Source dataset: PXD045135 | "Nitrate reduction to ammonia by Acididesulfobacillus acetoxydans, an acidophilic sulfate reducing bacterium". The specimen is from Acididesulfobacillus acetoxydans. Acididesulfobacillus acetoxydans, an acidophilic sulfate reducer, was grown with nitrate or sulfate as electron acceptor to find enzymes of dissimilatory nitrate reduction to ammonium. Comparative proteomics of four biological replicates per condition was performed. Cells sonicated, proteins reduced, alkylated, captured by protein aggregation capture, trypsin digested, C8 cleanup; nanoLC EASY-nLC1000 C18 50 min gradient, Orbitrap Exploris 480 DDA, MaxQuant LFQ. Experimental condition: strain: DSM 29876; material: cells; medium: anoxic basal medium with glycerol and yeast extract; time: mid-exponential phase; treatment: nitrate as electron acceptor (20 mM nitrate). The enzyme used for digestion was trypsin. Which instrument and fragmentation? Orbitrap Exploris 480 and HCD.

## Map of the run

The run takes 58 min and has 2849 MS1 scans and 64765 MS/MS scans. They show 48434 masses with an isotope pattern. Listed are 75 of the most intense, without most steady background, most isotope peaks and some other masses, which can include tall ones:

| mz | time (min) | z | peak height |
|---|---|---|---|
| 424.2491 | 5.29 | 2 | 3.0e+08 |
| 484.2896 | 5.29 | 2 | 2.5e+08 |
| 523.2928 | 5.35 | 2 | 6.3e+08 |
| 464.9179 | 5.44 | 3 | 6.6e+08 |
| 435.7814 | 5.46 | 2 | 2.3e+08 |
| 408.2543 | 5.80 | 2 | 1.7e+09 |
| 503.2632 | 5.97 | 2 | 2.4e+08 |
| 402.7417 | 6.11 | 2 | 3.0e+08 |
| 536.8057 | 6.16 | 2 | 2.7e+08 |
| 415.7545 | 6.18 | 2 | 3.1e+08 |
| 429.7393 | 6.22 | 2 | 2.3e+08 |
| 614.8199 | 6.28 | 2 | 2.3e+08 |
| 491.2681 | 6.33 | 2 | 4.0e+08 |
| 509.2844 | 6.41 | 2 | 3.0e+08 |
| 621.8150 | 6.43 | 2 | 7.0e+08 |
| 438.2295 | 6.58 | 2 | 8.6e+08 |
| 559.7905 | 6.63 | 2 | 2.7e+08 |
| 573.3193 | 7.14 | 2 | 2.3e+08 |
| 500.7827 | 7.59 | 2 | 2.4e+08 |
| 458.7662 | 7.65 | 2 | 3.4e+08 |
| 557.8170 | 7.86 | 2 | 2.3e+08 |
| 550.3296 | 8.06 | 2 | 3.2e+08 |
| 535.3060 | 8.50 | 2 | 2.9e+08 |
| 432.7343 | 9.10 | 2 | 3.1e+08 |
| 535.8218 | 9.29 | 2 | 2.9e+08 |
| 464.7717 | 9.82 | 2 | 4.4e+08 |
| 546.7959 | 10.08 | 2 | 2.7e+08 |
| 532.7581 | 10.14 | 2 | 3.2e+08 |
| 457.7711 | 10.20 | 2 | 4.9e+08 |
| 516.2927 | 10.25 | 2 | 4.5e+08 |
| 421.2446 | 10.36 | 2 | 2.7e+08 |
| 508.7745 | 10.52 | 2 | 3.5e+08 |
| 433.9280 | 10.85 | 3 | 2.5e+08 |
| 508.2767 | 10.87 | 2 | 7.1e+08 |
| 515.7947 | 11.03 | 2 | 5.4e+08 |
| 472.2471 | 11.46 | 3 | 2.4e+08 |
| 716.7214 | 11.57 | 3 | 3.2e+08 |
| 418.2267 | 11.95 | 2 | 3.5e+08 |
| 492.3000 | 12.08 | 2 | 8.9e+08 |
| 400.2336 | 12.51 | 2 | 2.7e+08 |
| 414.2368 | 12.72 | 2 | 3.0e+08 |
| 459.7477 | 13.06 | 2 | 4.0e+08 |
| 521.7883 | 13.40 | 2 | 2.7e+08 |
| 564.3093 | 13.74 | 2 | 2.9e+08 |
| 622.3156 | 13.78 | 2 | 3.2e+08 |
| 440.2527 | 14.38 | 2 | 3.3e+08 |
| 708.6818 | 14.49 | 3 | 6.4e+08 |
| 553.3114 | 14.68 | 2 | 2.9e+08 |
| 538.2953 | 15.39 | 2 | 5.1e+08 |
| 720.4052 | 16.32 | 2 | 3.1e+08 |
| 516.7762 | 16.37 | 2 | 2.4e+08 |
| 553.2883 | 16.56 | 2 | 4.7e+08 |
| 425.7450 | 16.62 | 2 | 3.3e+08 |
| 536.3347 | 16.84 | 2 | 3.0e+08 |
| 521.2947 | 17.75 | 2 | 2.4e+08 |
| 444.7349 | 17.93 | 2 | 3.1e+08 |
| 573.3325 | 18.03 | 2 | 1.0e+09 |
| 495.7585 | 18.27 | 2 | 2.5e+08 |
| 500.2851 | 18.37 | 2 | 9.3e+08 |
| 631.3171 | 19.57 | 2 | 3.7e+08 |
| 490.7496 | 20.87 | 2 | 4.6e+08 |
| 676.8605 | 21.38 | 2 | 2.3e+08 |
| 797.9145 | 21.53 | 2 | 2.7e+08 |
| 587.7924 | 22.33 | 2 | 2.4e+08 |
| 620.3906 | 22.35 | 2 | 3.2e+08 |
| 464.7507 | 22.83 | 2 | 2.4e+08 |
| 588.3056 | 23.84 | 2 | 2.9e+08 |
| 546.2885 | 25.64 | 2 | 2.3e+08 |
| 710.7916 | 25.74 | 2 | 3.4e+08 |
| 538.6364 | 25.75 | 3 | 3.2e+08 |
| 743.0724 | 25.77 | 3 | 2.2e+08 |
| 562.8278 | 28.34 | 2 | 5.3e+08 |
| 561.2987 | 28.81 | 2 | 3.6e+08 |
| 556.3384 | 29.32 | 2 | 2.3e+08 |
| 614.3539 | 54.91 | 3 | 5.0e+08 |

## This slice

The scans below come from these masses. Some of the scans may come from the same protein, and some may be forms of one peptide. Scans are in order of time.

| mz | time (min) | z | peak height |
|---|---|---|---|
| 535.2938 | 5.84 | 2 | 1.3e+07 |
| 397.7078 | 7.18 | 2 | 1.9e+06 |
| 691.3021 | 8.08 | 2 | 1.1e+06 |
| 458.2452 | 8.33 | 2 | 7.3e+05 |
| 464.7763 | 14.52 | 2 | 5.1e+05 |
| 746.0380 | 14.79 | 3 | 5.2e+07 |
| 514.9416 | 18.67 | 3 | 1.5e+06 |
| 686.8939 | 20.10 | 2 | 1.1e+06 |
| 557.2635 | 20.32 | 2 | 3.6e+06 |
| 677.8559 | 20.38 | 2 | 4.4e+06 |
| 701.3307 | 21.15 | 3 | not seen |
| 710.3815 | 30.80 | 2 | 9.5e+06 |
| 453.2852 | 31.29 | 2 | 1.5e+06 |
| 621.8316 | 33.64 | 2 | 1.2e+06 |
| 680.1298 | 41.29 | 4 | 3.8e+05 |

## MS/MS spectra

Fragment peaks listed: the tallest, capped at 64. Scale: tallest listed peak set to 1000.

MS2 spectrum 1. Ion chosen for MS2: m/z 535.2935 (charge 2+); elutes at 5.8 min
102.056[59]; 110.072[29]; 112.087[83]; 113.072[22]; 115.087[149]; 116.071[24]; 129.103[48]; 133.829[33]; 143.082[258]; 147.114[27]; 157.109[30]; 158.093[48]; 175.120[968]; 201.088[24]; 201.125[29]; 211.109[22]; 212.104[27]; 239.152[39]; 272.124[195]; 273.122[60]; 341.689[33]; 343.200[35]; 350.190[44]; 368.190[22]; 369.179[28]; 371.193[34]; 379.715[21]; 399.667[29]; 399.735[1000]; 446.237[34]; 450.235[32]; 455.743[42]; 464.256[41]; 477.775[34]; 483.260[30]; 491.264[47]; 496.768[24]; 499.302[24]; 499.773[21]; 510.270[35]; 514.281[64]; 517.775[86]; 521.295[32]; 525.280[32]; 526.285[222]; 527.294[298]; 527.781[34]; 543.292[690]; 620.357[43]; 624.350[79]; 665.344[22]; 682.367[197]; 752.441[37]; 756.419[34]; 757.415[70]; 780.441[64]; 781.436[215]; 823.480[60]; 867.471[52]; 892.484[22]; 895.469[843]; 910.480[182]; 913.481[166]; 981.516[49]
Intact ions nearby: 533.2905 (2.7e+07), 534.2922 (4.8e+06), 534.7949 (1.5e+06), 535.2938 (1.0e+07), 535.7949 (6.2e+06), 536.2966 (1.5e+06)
Proposed peptides:
1. AAEVRPGVDR, 99%
Fragment matches: 175.120: y1 +R, 446.237: y4 +GVD, 543.292: y5 +P, 399.735: y7++ +VR, 464.256: y8++ +E, 499.773: y9++ +A, 143.082: b2 +AA, 272.124: b3 +E, 371.193: b4 +V, 527.294: b5 +R, 624.350: b6 +P, 780.441: b8 +GV, 895.469: b9 +D, 157.109: y1-H2O, 158.093: y1-NH3, 273.122: y2-NH3, 525.280: y5-H2O, 682.367: y6-NH3, 341.689: y6-NH3++, 781.436: y7-NH3, 910.480: y8-NH3, 455.743: y8-NH3++, 981.516: y9-NH3, 491.264: y9-NH3++, 510.270: b5-NH3, 115.087: a2, 343.200: a4, 499.302: a5, 752.441: a8, 867.471: a9, 526.285: prec-H2O++, 201.088: int(AE), 369.179: int(PGVD), 102.056: E immonium, 112.087: R-NH3 immonium

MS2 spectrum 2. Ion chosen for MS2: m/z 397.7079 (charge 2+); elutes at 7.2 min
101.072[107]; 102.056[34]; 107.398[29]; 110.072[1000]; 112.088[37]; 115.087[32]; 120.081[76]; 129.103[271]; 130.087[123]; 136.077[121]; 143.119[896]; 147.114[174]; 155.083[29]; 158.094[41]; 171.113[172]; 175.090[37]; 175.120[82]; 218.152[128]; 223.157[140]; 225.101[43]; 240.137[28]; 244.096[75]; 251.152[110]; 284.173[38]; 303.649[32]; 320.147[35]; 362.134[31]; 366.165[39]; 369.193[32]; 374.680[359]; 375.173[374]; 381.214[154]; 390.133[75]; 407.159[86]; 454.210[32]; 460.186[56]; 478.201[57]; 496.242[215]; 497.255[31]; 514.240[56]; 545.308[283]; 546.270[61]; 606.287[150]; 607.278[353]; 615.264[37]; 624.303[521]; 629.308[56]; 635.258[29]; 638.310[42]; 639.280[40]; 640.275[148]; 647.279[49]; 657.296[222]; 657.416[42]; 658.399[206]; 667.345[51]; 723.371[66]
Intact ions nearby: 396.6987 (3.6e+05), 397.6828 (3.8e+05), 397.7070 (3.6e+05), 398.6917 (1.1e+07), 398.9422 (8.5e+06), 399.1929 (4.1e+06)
Proposed peptides:
1. AVQDYAK, 99%
Fragment matches: 147.114: y1 +K, 218.152: y2 +A, 381.214: y3 +Y, 496.242: y4 +D, 624.303: y5 +Q, 723.371: y6 +V, 171.113: b2 +AV, 129.103: y1-H2O, 130.087: y1-NH3, 606.287: y5-H2O, 607.278: y5-NH3, 303.649: y5-H2O++, 143.119: a2, 407.159: int(QDY), 101.072: Q immonium, 136.077: Y immonium

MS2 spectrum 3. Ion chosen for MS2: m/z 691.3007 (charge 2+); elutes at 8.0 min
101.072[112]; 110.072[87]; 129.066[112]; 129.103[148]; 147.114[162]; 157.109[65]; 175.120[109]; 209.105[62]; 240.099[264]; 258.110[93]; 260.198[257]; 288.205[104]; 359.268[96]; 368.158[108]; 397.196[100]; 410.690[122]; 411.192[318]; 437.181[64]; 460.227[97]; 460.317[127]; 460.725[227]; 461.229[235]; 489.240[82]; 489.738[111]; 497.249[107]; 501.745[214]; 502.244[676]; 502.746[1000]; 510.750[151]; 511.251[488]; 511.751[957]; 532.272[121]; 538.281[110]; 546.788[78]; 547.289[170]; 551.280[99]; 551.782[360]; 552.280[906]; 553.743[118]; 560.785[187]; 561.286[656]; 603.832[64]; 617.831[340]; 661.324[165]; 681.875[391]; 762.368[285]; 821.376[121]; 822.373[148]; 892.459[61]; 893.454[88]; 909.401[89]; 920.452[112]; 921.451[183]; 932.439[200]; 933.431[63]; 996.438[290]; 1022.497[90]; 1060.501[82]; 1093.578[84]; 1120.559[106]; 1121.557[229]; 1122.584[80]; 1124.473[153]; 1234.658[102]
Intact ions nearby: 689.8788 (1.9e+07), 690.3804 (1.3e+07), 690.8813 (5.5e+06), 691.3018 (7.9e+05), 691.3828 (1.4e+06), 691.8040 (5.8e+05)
Proposed peptides:
1. EQQSM[+15.9949]TEDEIR, 90%
Fragment matches: 175.120: y1 +R, 288.205: y2 +I, 532.272: y4 +DE, 661.324: y5 +E, 762.368: y6 +T, 909.401: y7 +M[+15.9949], 996.438: y8 +S, 258.110: b2 +EQ, 157.109: y1-H2O, 932.439: y8-CH4SO, 1060.501: y9-CH4SO, 553.743: y9-H2O++, 240.099: b2-H2O, 368.158: b3-H2O, 101.072: Q immonium

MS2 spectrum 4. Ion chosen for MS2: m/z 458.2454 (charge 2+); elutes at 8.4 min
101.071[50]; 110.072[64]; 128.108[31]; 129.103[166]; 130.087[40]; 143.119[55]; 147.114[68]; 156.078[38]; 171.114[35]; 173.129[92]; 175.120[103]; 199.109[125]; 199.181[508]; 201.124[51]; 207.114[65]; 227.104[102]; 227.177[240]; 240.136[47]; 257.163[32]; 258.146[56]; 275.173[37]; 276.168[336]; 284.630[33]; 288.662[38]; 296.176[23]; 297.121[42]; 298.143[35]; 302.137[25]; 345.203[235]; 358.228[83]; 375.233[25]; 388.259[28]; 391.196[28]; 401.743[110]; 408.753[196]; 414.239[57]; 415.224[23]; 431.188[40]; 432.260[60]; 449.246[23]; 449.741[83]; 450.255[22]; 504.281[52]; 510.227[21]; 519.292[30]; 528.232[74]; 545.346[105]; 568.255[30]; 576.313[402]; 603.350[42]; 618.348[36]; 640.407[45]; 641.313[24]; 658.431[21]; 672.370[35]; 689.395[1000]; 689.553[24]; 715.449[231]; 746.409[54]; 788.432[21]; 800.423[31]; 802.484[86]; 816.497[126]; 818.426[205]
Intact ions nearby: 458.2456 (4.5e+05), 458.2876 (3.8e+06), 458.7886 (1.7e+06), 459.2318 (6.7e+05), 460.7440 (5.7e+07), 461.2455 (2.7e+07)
Proposed peptides:
1. PEATEIQK, 99%
Fragment matches: 147.114: y1 +K, 275.173: y2 +Q, 388.259: y3 +I, 618.348: y5 +TE, 689.395: y6 +A, 818.426: y7 +E, 227.104: b2 +PE, 298.143: b3 +A, 528.232: b5 +TE, 641.313: b6 +I, 129.103: y1-H2O, 130.087: y1-NH3, 257.163: y2-H2O, 258.146: y2-NH3, 672.370: y6-NH3, 800.423: y7-H2O, 510.227: b5-H2O, 199.109: a2, 449.246: prec-H2O++, 302.137: int(EAT), 415.224: int(ATEI), 101.071: Q immonium

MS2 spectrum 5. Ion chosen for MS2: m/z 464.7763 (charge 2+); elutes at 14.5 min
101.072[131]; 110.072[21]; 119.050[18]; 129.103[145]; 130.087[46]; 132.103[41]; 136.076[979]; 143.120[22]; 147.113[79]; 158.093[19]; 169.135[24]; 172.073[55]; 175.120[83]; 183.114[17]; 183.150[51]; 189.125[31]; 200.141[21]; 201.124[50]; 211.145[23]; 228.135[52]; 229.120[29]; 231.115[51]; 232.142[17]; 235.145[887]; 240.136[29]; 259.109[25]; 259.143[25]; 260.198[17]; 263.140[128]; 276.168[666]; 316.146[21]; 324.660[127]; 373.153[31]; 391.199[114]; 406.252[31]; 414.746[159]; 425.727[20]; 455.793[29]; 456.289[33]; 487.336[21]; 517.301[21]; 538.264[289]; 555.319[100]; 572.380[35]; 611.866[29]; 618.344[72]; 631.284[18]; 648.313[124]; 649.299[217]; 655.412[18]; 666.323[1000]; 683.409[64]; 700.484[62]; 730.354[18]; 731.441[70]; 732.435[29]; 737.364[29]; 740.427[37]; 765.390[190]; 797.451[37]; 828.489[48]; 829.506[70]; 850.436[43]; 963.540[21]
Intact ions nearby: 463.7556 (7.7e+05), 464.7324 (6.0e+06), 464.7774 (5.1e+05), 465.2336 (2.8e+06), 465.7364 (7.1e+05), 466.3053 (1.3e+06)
Proposed peptides:
1. GKRPLMGGL, 40%
Fragment matches: 132.103: y1 +L, 189.125: y2 +G, 683.409: b6, 740.427: b7 +G, 797.451: b8 +G, 228.135: y3-H2O, 655.412: a6

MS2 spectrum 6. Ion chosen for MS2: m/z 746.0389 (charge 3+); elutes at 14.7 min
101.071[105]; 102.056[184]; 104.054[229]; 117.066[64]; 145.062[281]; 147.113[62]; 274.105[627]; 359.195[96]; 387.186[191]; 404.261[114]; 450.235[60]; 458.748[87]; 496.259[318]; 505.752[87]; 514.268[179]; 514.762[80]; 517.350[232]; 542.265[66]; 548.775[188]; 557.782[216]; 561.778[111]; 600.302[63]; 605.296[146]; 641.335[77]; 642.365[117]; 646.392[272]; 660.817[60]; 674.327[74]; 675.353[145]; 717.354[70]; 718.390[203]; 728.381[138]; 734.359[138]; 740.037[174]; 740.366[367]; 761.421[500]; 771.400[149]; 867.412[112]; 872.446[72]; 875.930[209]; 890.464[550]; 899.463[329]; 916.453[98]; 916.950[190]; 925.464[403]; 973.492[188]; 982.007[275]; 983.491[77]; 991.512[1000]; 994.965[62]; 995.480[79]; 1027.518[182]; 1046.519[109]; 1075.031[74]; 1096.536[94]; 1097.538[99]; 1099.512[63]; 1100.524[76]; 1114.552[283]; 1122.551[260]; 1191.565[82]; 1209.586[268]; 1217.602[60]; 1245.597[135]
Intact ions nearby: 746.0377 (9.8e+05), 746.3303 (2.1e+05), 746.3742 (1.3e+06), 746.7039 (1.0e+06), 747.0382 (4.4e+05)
Proposed peptides:
1. SGEIVREQQSMTEDEIRTK, 99%
Fragment matches: 147.113: y1 +K, 404.261: y3 +RT, 517.350: y4 +I, 646.392: y5 +E, 761.421: y6 +D, 890.464: y7 +E, 991.512: y8 +T, 496.259: y8++, 1122.551: y9 +M, 561.778: y9++, 1209.586: y10 +S, 605.296: y10++, 875.930: y14++, 925.464: y15++ +V, 982.007: y16++ +I, 1046.519: y17++ +E, 1075.031: y18++ +G, 145.062: b2 +SG, 274.105: b3 +E, 387.186: b4 +I, 642.365: b6 +VR, 771.400: b7 +E, 899.463: b8 +Q, 450.235: b8++, 1027.518: b9 +Q, 514.268: b9++, 1114.552: b10 +S, 557.782: b10++, 1245.597: b11 +M, 872.446: y7-H2O, 973.492: y8-H2O, 1191.565: y10-H2O, 660.817: y11-NH3++, 867.412: y14-NH3++, 916.453: y15-H2O++, 916.950: y15-NH3++, 505.752: b9-NH3++, 1096.536: b10-H2O, 1097.538: b10-NH3, 548.775: b10-H2O++, 117.066: a2, 359.195: a4, 1217.602: a11, 740.037: prec-H2O+++, 740.366: prec-NH3+++, 101.071: Q immonium, 102.056: E immonium, 104.054: M immonium

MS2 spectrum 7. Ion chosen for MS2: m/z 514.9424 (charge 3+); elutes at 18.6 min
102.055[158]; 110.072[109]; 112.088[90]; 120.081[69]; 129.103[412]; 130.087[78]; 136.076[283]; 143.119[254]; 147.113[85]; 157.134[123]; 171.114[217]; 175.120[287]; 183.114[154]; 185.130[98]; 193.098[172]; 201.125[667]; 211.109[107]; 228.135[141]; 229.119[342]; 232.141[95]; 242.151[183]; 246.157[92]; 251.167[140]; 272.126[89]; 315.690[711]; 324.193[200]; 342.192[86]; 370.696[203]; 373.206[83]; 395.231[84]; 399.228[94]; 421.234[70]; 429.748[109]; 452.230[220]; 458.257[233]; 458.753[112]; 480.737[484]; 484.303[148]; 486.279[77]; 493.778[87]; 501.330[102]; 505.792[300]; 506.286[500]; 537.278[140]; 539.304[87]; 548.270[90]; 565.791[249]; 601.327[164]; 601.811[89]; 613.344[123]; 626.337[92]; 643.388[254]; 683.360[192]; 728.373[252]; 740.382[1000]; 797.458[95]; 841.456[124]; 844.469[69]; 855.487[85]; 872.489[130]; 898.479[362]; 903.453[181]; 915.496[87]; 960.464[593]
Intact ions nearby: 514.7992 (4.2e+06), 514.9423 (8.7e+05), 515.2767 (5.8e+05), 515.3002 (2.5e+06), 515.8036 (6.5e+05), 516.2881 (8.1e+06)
Proposed peptides:
1. EVLAGLGYGGSGHVAR, 99%
Fragment matches: 175.120: y1 +R, 246.157: y2 +A, 539.304: y5 +GHV, 626.337: y6 +S, 683.360: y7 +G, 740.382: y8 +G, 370.696: y8++, 903.453: y9 +Y, 452.230: y9++, 960.464: y10 +G, 480.737: y10++, 537.278: y11++ +L, 565.791: y12++ +G, 229.119: b2 +EV, 211.109: b2-H2O, 324.193: b3-H2O, 395.231: b4-H2O, 102.055: a1, 201.125: a2, 143.119: int(GL-CO), 157.134: int(LA-CO), 171.114: int(GL), 185.130: int(LA), 228.135: int(GLG), 242.151: int(LAG), 110.072: H immonium, 112.088: R-NH3 immonium, 136.076: Y immonium

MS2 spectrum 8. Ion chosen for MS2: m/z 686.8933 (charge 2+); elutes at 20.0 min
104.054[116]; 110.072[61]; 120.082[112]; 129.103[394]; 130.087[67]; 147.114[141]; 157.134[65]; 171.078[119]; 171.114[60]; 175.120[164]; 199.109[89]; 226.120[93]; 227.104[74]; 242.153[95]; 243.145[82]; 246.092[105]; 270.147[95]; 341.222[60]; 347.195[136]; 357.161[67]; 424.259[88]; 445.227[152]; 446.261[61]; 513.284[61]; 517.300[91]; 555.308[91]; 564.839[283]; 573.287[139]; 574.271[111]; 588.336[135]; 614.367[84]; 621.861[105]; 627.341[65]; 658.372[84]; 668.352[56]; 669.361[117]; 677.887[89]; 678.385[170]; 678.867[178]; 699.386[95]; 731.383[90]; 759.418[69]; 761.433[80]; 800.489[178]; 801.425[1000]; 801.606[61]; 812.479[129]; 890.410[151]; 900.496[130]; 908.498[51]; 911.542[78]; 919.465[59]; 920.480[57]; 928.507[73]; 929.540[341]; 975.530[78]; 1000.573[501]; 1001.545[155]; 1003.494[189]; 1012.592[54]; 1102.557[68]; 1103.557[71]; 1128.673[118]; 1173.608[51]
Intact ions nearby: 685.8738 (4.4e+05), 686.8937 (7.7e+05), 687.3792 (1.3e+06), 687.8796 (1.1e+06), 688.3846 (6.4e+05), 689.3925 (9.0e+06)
Proposed peptides:
1. AIGRDVFPAVATR, 90%
Fragment matches: 175.120: y1 +R, 614.367: y6, 761.433: y7 +F, 975.530: y9 +DV, 242.153: b3 +AIG, 513.284: b5 +RD, 759.418: b7 +VF, 157.134: a2, 677.887: prec-H2O++, 678.385: prec-NH3++, 120.082: F immonium

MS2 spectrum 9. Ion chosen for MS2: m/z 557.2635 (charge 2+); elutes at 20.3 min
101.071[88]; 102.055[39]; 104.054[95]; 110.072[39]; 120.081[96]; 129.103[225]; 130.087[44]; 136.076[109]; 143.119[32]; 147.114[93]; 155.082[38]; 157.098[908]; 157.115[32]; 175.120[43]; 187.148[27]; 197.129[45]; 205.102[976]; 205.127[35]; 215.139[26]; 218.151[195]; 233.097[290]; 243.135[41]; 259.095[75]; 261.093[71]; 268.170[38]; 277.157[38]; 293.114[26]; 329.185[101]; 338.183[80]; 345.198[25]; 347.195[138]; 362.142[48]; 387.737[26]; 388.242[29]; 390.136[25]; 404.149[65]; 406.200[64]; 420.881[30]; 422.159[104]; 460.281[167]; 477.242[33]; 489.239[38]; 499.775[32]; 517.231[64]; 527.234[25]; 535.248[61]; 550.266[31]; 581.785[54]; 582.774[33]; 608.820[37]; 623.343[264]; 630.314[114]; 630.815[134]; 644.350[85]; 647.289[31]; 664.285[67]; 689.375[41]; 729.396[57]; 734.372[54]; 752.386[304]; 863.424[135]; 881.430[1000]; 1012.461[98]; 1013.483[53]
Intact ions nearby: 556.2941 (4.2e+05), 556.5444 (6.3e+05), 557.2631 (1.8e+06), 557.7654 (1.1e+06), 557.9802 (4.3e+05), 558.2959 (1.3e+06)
Proposed peptides:
1. TMEEYLEAK, 99%
Fragment matches: 147.114: y1 +K, 218.151: y2 +A, 347.195: y3 +E, 460.281: y4 +L, 623.343: y5 +Y, 752.386: y6 +E, 881.430: y7 +E, 233.097: b2 +TM, 362.142: b3 +E, 129.103: y1-H2O, 130.087: y1-NH3, 329.185: y3-H2O, 734.372: y6-H2O, 863.424: y7-H2O, 205.102: a2, 215.139: int(LE-CO), 243.135: int(LE), 259.095: int(EE), 261.093: int(ME), 277.157: int(YL), 293.114: int(EY), 390.136: int(MEE), 404.149: int(EEY-H2O), 406.200: int(EYL), 422.159: int(EEY), 102.055: E immonium, 104.054: M immonium, 136.076: Y immonium

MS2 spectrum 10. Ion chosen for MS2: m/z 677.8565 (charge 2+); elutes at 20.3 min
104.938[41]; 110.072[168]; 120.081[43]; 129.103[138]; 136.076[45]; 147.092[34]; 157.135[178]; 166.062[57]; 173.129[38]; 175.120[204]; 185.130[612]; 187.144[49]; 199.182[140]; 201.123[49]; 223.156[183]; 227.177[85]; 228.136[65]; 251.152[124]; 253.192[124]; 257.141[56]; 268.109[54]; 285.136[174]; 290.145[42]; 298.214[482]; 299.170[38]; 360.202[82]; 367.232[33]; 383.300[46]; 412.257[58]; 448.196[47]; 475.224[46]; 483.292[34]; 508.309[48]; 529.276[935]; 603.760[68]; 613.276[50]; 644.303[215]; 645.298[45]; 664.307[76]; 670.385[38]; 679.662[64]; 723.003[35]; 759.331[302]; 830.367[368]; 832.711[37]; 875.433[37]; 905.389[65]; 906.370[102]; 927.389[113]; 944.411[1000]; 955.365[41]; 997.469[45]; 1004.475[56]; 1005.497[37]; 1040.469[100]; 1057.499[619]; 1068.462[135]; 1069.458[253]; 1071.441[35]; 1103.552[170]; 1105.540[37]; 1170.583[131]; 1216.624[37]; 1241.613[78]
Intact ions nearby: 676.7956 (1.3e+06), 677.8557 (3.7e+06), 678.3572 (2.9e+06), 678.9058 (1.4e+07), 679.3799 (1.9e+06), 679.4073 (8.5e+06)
Proposed peptides:
1. IAIINADDPAADR, 99%
Fragment matches: 175.120: y1 +R, 290.145: y2 +D, 529.276: y5 +PAA, 644.303: y6 +D, 759.331: y7 +D, 830.367: y8 +A, 944.411: y9 +N, 1057.499: y10 +I, 1170.583: y11 +I, 1241.613: y12 +A, 185.130: b2 +IA, 298.214: b3 +I, 927.389: y9-NH3, 1040.469: y10-NH3, 157.135: a2, 199.182: int(II-CO), 227.177: int(II), 228.136: int(IN), 412.257: int(AIIN)

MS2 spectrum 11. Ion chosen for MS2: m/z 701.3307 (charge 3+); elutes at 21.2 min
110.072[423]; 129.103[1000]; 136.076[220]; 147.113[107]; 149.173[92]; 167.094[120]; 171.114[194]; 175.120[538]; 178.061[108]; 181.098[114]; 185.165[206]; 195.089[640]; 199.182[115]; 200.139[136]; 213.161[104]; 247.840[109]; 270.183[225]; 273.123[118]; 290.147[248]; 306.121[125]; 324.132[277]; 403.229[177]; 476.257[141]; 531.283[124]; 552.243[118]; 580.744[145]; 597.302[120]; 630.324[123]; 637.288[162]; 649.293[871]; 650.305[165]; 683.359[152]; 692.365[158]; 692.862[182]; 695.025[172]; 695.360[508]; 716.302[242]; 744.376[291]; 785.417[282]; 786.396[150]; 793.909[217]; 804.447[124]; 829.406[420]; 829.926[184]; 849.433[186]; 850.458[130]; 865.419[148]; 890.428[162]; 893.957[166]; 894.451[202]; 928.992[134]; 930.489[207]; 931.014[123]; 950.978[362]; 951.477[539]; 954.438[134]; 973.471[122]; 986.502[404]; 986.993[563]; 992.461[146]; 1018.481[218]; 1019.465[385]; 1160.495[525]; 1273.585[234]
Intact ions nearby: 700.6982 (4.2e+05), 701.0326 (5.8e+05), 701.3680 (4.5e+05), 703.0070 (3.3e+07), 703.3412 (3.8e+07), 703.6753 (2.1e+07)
Proposed peptides:
1. GHETYQIIGSETHPFDDR, 99%
Fragment matches: 175.120: y1 +R, 290.147: y2 +D, 552.243: y4 +FD, 649.293: y5 +P, 1160.495: y10, 580.744: y10++, 1273.585: y11 +I, 637.288: y11++, 954.438: y16++, 195.089: b2 +GH, 324.132: b3 +E, 716.302: b6 +TYQ, 273.123: y2-NH3, 306.121: b3-H2O, 650.305: b12-NH3++, 167.094: a2, 110.072: H immonium, 136.076: Y immonium

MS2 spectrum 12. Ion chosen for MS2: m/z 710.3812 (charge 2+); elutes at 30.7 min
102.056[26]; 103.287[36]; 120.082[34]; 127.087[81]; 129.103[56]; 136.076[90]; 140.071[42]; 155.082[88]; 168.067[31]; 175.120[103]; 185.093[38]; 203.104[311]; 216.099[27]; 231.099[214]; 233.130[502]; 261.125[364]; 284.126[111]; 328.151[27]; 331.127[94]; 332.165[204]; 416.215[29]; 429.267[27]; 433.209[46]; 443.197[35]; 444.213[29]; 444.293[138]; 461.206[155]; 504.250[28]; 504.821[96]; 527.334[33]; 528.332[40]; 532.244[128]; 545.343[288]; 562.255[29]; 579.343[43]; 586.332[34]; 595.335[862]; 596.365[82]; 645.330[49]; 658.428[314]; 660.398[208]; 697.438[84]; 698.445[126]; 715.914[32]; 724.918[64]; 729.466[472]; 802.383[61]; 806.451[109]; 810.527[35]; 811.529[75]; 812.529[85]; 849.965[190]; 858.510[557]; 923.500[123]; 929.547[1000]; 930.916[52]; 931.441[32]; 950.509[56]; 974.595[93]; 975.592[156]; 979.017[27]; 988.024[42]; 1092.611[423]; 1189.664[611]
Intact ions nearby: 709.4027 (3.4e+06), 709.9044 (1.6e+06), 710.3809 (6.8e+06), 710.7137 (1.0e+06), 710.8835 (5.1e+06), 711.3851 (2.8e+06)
Proposed peptides:
1. TEPYAEAITGLVR, 99%
Fragment matches: 175.120: y1 +R, 444.293: y4 +GLV, 545.343: y5 +T, 658.428: y6 +I, 729.466: y7 +A, 858.510: y8 +E, 929.547: y9 +A, 1092.611: y10 +Y, 1189.664: y11 +P, 595.335: y11++, 231.099: b2 +TE, 328.151: b3 +P, 562.255: b5 +YA, 527.334: y5-H2O, 586.332: y11-H2O++, 203.104: a2, 233.130: int(PY-CO), 261.125: int(PY), 332.165: int(PYA), 461.206: int(EPYA), 532.244: int(PYAEA), 645.330: int(PYAEAI), 102.056: E immonium, 136.076: Y immonium
Probable co-eluting peptide: TGGDIYIGIVGPVR (2+), giving 216.099: b3, 331.127: b4, 444.213: b5, 697.438: y7, 810.527: y8

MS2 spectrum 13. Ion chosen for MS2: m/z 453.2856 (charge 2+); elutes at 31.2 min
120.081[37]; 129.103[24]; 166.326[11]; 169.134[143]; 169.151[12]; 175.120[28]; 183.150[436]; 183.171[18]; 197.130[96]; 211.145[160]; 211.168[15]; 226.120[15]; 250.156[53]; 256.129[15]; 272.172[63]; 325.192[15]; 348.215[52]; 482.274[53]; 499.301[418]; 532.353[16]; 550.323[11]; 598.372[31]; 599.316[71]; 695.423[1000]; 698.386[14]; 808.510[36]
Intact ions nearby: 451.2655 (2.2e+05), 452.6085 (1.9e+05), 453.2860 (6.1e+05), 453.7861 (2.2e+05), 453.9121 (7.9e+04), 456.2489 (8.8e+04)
Proposed peptides:
1. PLPVPQVR, 99%
Fragment matches: 175.120: y1 +R, 499.301: y4 +PQV, 250.156: y4++, 598.372: y5 +V, 695.423: y6 +P, 348.215: y6++, 808.510: y7 +L, 211.145: b2 +PL, 482.274: y4-NH3, 183.150: a2, 169.134: int(PV-CO), 197.130: int(PV), 226.120: int(PQ), 325.192: int(VPQ)

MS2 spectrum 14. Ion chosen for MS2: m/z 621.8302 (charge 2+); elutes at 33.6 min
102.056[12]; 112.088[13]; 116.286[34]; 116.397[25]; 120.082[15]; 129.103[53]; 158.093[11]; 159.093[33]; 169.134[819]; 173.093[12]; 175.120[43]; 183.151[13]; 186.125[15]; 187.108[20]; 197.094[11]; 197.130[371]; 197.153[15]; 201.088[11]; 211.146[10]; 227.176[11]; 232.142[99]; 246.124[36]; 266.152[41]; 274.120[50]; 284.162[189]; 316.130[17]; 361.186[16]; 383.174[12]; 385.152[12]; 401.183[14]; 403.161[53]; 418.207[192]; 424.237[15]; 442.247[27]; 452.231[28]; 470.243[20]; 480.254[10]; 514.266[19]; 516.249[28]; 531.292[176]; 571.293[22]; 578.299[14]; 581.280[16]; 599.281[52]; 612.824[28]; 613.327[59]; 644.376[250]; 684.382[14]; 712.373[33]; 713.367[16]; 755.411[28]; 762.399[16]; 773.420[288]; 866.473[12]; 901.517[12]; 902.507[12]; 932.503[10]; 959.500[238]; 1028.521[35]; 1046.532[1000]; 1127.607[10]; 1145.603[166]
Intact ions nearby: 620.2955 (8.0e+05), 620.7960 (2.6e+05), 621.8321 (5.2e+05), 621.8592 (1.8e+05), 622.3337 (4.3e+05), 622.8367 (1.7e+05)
Proposed peptides:
1. PVSWELLGEGR, 99%
Fragment matches: 175.120: y1 +R, 232.142: y2 +G, 361.186: y3 +E, 418.207: y4 +G, 531.292: y5 +L, 266.152: y5++, 644.376: y6 +L, 773.420: y7 +E, 959.500: y8 +W, 480.254: y8++, 1046.532: y9 +S, 1145.603: y10 +V, 197.130: b2 +PV, 284.162: b3 +S, 470.243: b4 +W, 599.281: b5 +E, 712.373: b6 +L, 158.093: y1-NH3, 401.183: y4-NH3, 514.266: y5-NH3, 755.411: y7-H2O, 1028.521: y9-H2O, 452.231: b4-H2O, 581.280: b5-H2O, 169.134: a2, 442.247: a4, 571.293: a5, 612.824: prec-H2O++, 187.108: int(VS), 227.176: int(LL), 246.124: int(SW-CO), 274.120: int(SW), 316.130: int(WE), 385.152: int(SWE-H2O), 403.161: int(SWE), 516.249: int(SWEL), 102.056: E immonium, 112.088: R-NH3 immonium, 159.093: W immonium

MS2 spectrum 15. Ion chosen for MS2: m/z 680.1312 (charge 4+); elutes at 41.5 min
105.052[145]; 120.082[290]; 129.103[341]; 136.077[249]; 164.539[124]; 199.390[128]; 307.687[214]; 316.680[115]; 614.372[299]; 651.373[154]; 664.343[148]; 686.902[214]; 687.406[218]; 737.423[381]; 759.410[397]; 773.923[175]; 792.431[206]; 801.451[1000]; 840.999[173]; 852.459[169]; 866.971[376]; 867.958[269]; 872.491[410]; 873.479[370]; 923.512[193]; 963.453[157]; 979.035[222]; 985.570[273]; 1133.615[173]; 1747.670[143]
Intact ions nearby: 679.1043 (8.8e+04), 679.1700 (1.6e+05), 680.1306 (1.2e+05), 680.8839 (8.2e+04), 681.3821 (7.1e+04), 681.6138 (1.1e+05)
Proposed peptides:
1. KYQPEIILMGATAIGRDVFPAVATR, 90%
Fragment matches: 614.372: y6, 307.687: y6++, 651.373: y12++, 686.902: y13++ +A, 737.423: y14++ +T, 801.451: y16++ +GA, 866.971: y17++ +M, 923.512: y18++ +L, 759.410: b6, 872.491: b7 +I, 985.570: b8 +L, 979.035: b18++, 792.431: y16-H2O++, 120.082: F immonium, 136.077: Y immonium, 687.406: y13++ isotope

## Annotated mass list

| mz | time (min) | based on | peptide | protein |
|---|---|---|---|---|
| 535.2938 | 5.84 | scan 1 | AAEVRPGVDR | murE |
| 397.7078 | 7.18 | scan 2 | AVQDYAK | Electron transfer flavoprotein subunit alpha (A0A8S0WGG4) |
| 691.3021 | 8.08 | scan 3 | EQQSM[+15.9949]TEDEIR | Electron transfer flavoprotein subunit alpha (A0A8S0WGG4) |
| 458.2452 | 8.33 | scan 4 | PEATEIQK | murE |
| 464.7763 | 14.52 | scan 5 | GKRPLMGGL (only a guess) | murE, if the peptide is right |
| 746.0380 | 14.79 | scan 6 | SGEIVREQQSMTEDEIRTK | Electron transfer flavoprotein subunit alpha (A0A8S0WGG4) |
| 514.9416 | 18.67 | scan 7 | EVLAGLGYGGSGHVAR | murE |
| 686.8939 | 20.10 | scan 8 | AIGRDVFPAVATR | Electron transfer flavoprotein subunit alpha (A0A8S0WGG4) |
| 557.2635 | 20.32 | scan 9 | TMEEYLEAK | murE |
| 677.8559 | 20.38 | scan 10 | IAIINADDPAADR | murE |
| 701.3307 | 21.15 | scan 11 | GHETYQIIGSETHPFDDR | murE |
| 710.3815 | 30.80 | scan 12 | TEPYAEAITGLVR | Electron transfer flavoprotein subunit alpha (A0A8S0WGG4) |
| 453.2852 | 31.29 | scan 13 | PLPVPQVR | murE |
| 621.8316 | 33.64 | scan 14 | PVSWELLGEGR | Electron transfer flavoprotein subunit alpha (A0A8S0WGG4) |
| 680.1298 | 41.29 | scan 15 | KYQPEIILMGATAIGRDVFPAVATR | Electron transfer flavoprotein subunit alpha (A0A8S0WGG4) |

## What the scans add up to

- Scans 1, 4, 7, 9, 10, 11 and 13: 7 peptides of UDP-N-acetylmuramoyl-L-alanyl-D-glutamate--2,6-diaminopimelate ligase (murE, A0A8S0VYC2). These scans cover residues 81-88, 162-169, 219-227, 242-254, 276-285, 465-482 and 487-502 of its 502 residues. Scan 5 may belong here too.
- Scans 2, 3, 6, 8, 12, 14 and 15: 7 peptides of Electron transfer flavoprotein subunit alpha (DEACI_2542, A0A8S0WGG4). These scans cover residues 85-91, 122-132, 179-216 and 279-297 of its 439 residues.